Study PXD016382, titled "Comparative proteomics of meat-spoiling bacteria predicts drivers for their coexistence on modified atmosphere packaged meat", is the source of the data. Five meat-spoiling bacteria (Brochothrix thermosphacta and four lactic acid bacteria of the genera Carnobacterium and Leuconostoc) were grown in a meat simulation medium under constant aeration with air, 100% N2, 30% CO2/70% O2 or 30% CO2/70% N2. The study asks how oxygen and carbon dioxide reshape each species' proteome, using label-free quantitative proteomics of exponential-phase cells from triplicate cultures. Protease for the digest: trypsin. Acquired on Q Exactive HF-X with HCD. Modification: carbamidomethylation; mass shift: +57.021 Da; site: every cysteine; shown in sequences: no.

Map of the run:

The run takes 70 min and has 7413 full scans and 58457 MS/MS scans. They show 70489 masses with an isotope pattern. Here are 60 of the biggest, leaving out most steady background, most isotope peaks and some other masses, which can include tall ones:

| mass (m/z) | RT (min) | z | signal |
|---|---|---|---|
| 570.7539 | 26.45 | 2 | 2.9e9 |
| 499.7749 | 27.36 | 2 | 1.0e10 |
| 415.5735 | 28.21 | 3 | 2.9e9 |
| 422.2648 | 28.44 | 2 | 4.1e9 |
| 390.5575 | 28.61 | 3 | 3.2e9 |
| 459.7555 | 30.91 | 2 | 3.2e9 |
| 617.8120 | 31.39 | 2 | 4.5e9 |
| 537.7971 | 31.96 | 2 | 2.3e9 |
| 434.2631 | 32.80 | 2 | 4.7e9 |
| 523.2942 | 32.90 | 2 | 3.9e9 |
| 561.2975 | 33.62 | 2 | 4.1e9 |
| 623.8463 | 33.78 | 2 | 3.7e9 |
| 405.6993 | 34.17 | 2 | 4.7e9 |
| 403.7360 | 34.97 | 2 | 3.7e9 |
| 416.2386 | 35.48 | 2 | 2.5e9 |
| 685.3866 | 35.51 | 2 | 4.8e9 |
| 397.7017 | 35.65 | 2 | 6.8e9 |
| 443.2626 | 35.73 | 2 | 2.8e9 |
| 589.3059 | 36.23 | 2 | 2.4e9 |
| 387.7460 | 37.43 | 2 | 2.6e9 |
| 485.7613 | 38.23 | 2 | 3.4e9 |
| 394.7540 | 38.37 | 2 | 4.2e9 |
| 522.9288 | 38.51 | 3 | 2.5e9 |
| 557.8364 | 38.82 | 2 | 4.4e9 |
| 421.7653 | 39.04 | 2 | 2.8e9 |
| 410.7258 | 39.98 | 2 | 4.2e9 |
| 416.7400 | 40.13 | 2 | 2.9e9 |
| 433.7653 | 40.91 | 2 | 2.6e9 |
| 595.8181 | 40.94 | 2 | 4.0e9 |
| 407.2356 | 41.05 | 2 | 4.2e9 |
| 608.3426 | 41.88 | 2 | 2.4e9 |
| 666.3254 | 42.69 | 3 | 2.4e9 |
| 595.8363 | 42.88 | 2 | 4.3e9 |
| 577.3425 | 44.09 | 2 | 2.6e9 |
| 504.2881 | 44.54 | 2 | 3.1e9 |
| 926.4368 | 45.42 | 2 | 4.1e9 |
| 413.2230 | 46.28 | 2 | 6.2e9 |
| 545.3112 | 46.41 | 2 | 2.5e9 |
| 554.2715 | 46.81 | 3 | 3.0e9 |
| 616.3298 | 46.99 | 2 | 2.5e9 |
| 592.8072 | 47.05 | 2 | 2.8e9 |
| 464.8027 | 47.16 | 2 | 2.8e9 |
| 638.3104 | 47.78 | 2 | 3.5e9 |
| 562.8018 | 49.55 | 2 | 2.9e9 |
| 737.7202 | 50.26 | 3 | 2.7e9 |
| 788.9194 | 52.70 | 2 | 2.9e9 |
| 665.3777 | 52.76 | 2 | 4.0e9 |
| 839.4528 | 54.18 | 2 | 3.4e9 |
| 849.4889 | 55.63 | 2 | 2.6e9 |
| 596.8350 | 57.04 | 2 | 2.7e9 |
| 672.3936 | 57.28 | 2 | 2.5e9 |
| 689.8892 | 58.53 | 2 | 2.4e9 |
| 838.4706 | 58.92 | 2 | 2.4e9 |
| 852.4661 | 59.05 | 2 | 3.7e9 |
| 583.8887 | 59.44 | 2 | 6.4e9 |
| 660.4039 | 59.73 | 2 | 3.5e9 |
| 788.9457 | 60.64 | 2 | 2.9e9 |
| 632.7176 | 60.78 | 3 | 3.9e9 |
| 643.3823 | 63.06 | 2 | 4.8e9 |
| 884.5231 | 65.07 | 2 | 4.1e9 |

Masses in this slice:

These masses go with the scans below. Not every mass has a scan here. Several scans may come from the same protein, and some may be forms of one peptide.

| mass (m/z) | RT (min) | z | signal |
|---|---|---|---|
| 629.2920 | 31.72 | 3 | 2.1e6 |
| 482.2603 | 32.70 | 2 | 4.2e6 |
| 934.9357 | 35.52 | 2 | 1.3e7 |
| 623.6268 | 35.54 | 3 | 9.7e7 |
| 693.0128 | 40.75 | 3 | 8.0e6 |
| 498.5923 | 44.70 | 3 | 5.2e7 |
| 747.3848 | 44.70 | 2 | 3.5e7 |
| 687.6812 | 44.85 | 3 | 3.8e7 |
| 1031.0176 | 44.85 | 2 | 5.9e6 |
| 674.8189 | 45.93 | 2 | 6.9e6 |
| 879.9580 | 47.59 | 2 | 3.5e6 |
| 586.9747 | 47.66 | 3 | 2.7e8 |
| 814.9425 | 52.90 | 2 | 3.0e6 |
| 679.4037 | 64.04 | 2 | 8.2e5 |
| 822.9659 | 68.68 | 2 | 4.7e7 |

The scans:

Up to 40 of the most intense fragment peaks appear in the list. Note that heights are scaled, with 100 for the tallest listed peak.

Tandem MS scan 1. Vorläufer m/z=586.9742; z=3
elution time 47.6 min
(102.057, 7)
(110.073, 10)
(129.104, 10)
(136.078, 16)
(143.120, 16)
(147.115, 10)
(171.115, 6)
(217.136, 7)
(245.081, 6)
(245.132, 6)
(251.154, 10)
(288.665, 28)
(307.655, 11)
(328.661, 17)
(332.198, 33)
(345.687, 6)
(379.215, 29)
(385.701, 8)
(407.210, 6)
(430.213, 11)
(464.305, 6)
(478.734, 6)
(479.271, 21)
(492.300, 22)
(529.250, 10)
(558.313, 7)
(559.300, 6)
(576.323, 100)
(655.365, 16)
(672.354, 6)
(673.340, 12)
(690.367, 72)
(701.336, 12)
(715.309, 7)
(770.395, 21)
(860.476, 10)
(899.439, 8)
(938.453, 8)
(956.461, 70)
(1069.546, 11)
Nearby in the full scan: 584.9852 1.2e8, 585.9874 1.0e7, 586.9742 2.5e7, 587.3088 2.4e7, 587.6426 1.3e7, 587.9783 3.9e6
Identified fragments:
- y1, 147.115
- y3, 332.198
- y4, 479.271
- y5, 576.323
- y5++, 288.665
- y6, 690.367
- y6++, 345.687
- y8, 860.476
- b3, 379.215
- b4, 492.300
- b5, 655.365
- b6, 770.395
- b6++, 385.701
- b7, 899.439
- b8, 956.461
- b8++, 478.734
- b9, 1069.546
- y1-H2O, 129.104
- y5-NH3, 559.300
- y6-NH3, 673.340
- b8-H2O, 938.453
- a4, 464.305
- internal GI-CO, 143.120
- internal GI, 171.115
- internal PF-CO, 217.136
- internal DE, 245.081
- internal PF, 245.132
- internal HL, 251.154
- internal PFGQ, 430.213
- internal HLYD, 529.250
- imm E, 102.057
- imm H, 110.073
- imm Y, 136.078
Top hit: LQHLYDEGINPFGQK [99%]
From: Lysine--tRNA ligase (lysS, A0A291BXU3)

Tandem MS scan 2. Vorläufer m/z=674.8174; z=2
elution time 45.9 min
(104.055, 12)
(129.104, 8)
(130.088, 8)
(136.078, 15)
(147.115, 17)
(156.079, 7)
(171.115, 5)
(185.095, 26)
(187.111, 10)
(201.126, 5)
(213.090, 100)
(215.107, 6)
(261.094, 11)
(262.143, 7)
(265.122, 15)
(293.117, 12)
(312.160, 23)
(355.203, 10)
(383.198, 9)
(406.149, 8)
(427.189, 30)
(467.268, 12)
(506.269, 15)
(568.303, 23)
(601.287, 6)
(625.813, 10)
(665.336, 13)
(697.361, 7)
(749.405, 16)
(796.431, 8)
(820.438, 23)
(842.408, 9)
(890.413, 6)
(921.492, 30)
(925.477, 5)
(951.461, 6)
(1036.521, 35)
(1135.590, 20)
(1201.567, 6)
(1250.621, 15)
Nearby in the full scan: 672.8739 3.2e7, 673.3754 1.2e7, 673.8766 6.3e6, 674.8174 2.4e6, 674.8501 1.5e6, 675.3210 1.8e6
Identified fragments:
- y1, 156.079
- y4, 467.268
- y6, 697.361
- y7, 796.431
- y8, 925.477
- b2, 293.117
- y10-H2O, 1201.567
- y10-H2O++, 601.287
- b3-H2O, 406.149
- a2, 265.122
- imm M, 104.055
- imm Y, 136.078
Top hit: EYMEVETPTLH [98%]
From: Lysine--tRNA ligase (lysS, A0A291BXU3)

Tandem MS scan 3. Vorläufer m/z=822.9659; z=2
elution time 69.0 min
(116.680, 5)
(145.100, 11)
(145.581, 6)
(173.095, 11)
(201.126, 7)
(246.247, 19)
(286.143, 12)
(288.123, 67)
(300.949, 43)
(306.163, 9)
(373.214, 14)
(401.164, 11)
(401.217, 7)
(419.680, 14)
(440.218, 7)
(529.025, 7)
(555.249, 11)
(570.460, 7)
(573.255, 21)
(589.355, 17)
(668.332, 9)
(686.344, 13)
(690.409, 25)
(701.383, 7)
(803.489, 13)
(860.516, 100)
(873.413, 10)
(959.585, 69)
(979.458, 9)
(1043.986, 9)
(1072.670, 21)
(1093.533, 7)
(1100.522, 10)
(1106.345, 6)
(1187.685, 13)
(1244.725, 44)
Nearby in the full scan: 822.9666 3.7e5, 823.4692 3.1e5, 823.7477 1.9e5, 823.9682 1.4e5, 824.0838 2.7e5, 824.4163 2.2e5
Identified fragments:
- y2, 306.163
- y5, 589.355
- y6, 690.409
- y7, 803.489
- y8, 860.516
- y9, 959.585
- y10, 1072.670
- y11, 1187.685
- y12, 1244.725
- b2, 173.095
- b3, 288.123
- b4, 401.217
- b6, 573.255
- b7, 686.344
- b5-H2O, 440.218
- b6-H2O, 555.249
- b7-H2O, 668.332
- a2, 145.100
- a4, 373.214
- internal DLG, 286.143
Top hit: TADLGDIVGITGLLMR [99%]
From: Lysine--tRNA ligase (lysS, A0A291BXU3)

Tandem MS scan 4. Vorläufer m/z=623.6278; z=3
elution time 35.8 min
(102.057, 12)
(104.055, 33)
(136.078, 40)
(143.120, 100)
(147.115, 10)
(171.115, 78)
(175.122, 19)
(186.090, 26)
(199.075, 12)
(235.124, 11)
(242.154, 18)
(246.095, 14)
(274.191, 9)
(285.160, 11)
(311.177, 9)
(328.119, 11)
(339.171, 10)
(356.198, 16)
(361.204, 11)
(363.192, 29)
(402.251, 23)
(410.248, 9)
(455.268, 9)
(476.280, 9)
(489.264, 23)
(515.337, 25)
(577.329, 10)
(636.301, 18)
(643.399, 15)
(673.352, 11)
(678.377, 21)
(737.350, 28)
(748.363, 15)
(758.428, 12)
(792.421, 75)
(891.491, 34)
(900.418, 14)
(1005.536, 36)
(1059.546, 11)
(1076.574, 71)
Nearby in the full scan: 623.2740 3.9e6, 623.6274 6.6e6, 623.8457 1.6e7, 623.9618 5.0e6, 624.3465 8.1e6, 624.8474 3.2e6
Identified fragments:
- y1, 175.122
- y2, 274.191
- y3, 402.251
- y4, 515.337
- y5, 643.399
- y6, 758.428
- y12++, 748.363
- b2, 246.095
- imm E, 102.057
- imm M, 104.055
Top hit: MNQPHEEMNDQLQVR [99%]
From: Lysine--tRNA ligase (lysS, A0A291BXU3)

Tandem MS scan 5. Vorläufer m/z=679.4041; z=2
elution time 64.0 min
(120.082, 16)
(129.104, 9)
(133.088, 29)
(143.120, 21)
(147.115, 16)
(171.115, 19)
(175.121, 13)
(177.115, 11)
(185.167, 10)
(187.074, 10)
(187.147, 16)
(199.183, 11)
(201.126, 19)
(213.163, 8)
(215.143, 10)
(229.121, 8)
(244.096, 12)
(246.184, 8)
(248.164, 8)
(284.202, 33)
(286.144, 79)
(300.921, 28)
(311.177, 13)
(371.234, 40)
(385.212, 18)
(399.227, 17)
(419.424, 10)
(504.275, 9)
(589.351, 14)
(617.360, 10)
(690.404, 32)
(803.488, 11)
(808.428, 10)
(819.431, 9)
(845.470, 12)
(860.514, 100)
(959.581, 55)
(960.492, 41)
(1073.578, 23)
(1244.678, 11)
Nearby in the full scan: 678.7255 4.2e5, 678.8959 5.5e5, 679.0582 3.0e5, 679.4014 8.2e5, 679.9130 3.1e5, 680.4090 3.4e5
Compared with scan 3, the neutral mass is about 287.12 Da lighter. Recurring here: scan 3's y5, y6, y7, y8 and y9. Moved by the same mass: that scan's b7 to 399.227 (b4 here).
Identified fragments:
- y1, 175.121
- y5, 589.351
- y6, 690.404
- y7, 803.488
- y8, 860.514
- y9, 959.581
- b2, 171.115
- b3, 286.144
- b4, 399.227
- a2, 143.120
- a4, 371.234
- internal IV-CO, 185.167
- internal IT-CO, 187.147
- internal DI-CO, 201.126
- internal IV, 213.163
- internal IT, 215.143
- internal DI, 229.121
- internal GLL, 284.202
- internal GDIV, 385.212
Top hit: LGDIVGITGLLMR [99%]
From: Lysine--tRNA ligase (lysS, A0A291BXU3)

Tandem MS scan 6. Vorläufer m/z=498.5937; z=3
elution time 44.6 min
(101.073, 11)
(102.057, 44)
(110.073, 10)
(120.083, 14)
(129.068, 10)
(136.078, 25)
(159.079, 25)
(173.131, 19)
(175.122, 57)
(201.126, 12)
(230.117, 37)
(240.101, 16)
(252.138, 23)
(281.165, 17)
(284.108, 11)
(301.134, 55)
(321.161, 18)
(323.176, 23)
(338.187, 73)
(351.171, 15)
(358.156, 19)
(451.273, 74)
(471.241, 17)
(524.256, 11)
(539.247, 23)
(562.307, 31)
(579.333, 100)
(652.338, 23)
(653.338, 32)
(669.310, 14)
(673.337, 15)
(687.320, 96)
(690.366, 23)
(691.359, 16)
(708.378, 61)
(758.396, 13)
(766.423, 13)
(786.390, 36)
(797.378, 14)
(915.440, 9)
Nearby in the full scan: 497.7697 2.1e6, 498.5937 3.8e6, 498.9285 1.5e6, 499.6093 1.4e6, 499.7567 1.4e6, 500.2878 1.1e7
Identified fragments:
- y1, 175.122
- y2, 338.187
- y3, 451.273
- y4, 579.333
- y5, 708.378
- b2, 301.134
- b3, 358.156
- b4, 471.241
- b6, 687.320
- b7, 786.390
- b8, 915.440
- y2-NH3, 321.161
- y4-NH3, 562.307
- y5-H2O, 690.366
- b6-H2O, 669.310
- a7, 758.396
- imm Q, 101.073
- imm E, 102.057
- imm H, 110.073
- imm Y, 136.078
Top hit: YHGLTDVEQIYR [99%]
From: Lysine--tRNA ligase (lysS, A0A291BXU3)

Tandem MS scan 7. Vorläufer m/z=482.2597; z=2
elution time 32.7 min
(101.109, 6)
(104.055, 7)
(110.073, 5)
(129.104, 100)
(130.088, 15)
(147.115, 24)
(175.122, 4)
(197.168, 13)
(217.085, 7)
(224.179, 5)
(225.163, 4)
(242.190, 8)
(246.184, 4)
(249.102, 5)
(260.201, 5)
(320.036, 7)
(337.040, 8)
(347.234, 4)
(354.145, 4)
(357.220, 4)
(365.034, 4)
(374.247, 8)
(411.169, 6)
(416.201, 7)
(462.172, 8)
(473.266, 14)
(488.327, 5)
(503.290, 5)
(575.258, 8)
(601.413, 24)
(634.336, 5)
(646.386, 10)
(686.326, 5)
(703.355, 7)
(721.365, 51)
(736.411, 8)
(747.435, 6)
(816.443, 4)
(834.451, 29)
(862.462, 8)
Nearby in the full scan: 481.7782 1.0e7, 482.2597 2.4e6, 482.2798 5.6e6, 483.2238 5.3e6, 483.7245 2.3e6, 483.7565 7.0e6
Identified fragments:
- y1, 147.115
- y2, 260.201
- y6, 646.386
- y7, 747.435
- y8, 862.462
- b2, 217.085
- y1-H2O, 129.104
- y1-NH3, 130.088
- y2-H2O, 242.190
- imm K, 101.109
Top hit: TDTGEVTIK [45%]; else TN[Deamidated]TGELTVK [45%]
Another sequence also explains some of the peaks.

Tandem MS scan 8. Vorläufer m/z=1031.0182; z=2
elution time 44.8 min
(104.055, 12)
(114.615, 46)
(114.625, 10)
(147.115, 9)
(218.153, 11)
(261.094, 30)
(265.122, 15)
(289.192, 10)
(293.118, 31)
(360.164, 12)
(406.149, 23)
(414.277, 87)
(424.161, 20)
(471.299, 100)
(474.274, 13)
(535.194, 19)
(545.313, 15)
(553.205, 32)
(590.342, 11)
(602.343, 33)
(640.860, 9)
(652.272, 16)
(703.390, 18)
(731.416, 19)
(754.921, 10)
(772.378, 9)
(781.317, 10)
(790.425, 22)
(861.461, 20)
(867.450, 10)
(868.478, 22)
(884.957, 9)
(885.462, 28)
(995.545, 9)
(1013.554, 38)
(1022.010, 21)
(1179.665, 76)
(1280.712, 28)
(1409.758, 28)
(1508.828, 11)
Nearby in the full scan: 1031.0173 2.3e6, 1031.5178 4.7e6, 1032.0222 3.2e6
Relative to scan 2, this peptide measures about 712.40 Da heavier. Shared peaks include scan 2's b2. Moved by the same mass: scan 2's y1 to 868.478 (y10 here), y4 to 1179.665 (y13 here), y6 to 1409.758 (y15 here), y7 to 1508.828 (y16 here).
Identified fragments:
- y1, 147.115
- y2, 218.153
- y3, 289.192
- y6, 474.274
- y7, 545.313
- y9, 731.416
- y10, 868.478
- y13, 1179.665
- y13++, 590.342
- y14, 1280.712
- y14++, 640.860
- y15, 1409.758
- y16, 1508.828
- y16++, 754.921
- y18++, 884.957
- b2, 293.118
- b3, 424.161
- b4, 553.205
- b5, 652.272
- b6, 781.317
- b3-H2O, 406.149
- b4-H2O, 535.194
- a2, 265.122
- p-H2O++, 1022.010
- internal ME, 261.094
- internal MEV, 360.164
- imm M, 104.055
Top hit: EYMEVETPTLHSVAGGAAAK [99%]
From: Lysine--tRNA ligase (lysS, A0A291BXU3)

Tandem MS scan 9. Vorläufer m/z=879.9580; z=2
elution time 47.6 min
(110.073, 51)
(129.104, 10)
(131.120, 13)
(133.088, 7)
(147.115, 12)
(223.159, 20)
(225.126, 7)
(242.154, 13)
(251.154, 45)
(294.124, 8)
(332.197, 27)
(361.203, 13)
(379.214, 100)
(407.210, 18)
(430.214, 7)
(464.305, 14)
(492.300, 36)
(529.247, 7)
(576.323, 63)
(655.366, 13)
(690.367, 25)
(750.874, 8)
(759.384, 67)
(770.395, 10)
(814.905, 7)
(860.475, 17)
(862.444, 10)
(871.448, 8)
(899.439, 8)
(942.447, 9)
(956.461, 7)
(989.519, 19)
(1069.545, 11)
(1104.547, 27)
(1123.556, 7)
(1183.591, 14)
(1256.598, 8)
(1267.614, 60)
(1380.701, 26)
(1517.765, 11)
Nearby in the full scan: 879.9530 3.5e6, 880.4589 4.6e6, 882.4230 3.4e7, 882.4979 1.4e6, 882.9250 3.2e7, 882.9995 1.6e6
Same neutral mass as scan 1, in a different charge state and at about the same time. Recurring here: that scan's b7, b8, b9, y1, y3, y5, y6 and y8.
Identified fragments:
- y1, 147.115
- y3, 332.197
- y5, 576.323
- y6, 690.367
- y8, 860.475
- y9, 989.519
- y10, 1104.547
- y11, 1267.614
- y12, 1380.701
- y13, 1517.765
- y13++, 759.384
- b2, 242.154
- b3, 379.214
- b4, 492.300
- b5, 655.366
- b6, 770.395
- b7, 899.439
- b8, 956.461
- b9, 1069.545
- b10, 1183.591
- y1-H2O, 129.104
- y13-NH3++, 750.874
- y14-NH3++, 814.905
- b2-NH3, 225.126
- b3-H2O, 361.203
- a4, 464.305
- p-NH3++, 871.448
- internal HL-CO, 223.159
- internal HL, 251.154
- internal PFGQ, 430.214
- internal HLYD, 529.247
- imm H, 110.073
Top hit: LQHLYDEGINPFGQK [99%]
From: Lysine--tRNA ligase (lysS, A0A291BXU3)

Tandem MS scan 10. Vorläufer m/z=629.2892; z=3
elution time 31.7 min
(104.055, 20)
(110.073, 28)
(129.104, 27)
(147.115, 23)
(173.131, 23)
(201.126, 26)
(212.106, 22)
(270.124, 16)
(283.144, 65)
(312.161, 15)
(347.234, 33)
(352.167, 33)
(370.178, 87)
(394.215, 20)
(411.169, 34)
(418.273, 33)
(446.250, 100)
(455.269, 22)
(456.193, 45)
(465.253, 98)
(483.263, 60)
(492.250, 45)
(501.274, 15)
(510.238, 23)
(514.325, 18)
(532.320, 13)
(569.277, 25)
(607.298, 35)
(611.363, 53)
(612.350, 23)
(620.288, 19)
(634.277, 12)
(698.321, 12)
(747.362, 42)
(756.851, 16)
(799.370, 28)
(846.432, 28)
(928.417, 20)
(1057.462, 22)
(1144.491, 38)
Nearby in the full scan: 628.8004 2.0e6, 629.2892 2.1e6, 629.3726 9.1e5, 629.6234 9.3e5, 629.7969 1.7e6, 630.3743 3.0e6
Identified fragments: no assignments
Top hit: not identified

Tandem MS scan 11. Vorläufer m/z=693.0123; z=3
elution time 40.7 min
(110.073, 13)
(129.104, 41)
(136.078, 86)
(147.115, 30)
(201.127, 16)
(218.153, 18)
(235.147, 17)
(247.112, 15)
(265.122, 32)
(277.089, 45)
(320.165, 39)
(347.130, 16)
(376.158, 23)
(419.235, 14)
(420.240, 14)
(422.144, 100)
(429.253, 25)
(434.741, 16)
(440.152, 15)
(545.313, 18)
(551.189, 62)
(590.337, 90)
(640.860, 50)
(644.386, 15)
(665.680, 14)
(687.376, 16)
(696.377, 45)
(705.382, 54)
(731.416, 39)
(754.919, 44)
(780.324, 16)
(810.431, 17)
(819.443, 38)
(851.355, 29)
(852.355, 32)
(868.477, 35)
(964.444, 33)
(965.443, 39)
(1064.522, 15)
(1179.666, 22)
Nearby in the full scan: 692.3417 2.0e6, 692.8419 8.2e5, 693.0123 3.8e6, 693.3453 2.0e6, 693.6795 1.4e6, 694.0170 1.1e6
Against scan 8, this peptide measures about 15.99 Da heavier. Recurring here: scan 8's y2, y7, y9, y10, y13, y13++, y14++ and y16++. Moved by the same mass: scan 8's b3 to 440.152.
Identified fragments:
- y1, 147.115
- y2, 218.153
- y7, 545.313
- y8, 644.386
- y9, 731.416
- y10, 868.477
- y10++, 434.741
- y13, 1179.666
- y13++, 590.337
- y14++, 640.860
- y15++, 705.382
- y16++, 754.919
- y17++, 819.443
- b3, 440.152
- y1-H2O, 129.104
- y2-NH3, 201.127
- y15-H2O++, 696.377
- y17-H2O++, 810.431
- b3-CH4SO, 376.158
- b3-H2O, 422.144
- b4-H2O, 551.189
- a2, 265.122
- internal M[Oxidation]E, 277.089
- imm H, 110.073
- imm Y, 136.078
Top hit: EYM[Oxidation]EVETPTLHSVAGGAAAK [99%]
From: Lysine--tRNA ligase (lysS, A0A291BXU3)

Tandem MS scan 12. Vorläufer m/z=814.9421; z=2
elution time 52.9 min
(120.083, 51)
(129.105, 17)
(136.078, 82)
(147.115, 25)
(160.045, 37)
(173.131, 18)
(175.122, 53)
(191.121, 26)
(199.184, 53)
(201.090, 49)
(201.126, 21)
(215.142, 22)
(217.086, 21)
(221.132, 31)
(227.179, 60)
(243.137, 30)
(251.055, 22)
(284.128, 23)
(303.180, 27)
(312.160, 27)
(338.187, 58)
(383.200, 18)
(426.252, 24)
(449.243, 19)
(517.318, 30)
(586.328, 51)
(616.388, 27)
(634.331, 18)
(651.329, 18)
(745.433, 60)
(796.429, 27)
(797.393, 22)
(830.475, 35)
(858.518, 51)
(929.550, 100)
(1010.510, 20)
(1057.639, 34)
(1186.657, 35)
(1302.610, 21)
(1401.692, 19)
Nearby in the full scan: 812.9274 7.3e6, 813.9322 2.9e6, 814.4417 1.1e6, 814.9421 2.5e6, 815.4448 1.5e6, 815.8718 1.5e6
Identified fragments:
- y1, 175.122
- y3, 303.180
- y5, 517.318
- y6, 616.388
- y7, 745.433
- y8, 858.518
- y9, 929.550
- y11, 1186.657
- b2, 201.090
Top hit: EALEEQAIEVTIAGR [99%]
From: Lysine--tRNA ligase (lysS, A0A291BXU3)

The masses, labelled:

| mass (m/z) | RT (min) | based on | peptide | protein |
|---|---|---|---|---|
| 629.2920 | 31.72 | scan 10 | unassigned | - |
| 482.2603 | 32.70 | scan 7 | TDTGEVTIK (only a guess) | - |
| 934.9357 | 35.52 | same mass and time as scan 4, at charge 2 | MNQPHEEMNDQLQVR | lysS |
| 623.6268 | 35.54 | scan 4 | MNQPHEEMNDQLQVR | lysS |
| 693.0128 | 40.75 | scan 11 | EYM[Oxidation]EVETPTLHSVAGGAAAK | lysS |
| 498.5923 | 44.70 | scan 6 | YHGLTDVEQIYR | lysS |
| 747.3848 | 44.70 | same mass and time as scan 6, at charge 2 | YHGLTDVEQIYR | lysS |
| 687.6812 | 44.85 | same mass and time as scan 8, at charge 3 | EYMEVETPTLHSVAGGAAAK | lysS |
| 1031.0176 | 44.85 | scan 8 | EYMEVETPTLHSVAGGAAAK | lysS |
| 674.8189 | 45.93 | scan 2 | EYMEVETPTLH | lysS |
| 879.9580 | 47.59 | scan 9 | LQHLYDEGINPFGQK | lysS |
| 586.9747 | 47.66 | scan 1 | LQHLYDEGINPFGQK | lysS |
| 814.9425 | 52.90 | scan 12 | EALEEQAIEVTIAGR | lysS |
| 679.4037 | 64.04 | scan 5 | LGDIVGITGLLMR | lysS |
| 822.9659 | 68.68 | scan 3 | TADLGDIVGITGLLMR | lysS |

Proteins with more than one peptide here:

- Scans 1, 2, 3, 4, 5, 6, 8, 9, 11 and 12: 8 peptides of Lysine--tRNA ligase (lysS, A0A291BXU3). These scans cover residues 10-24, 28-42, 62-76, 117-132, 159-170 and 204-223 of its 506 residues.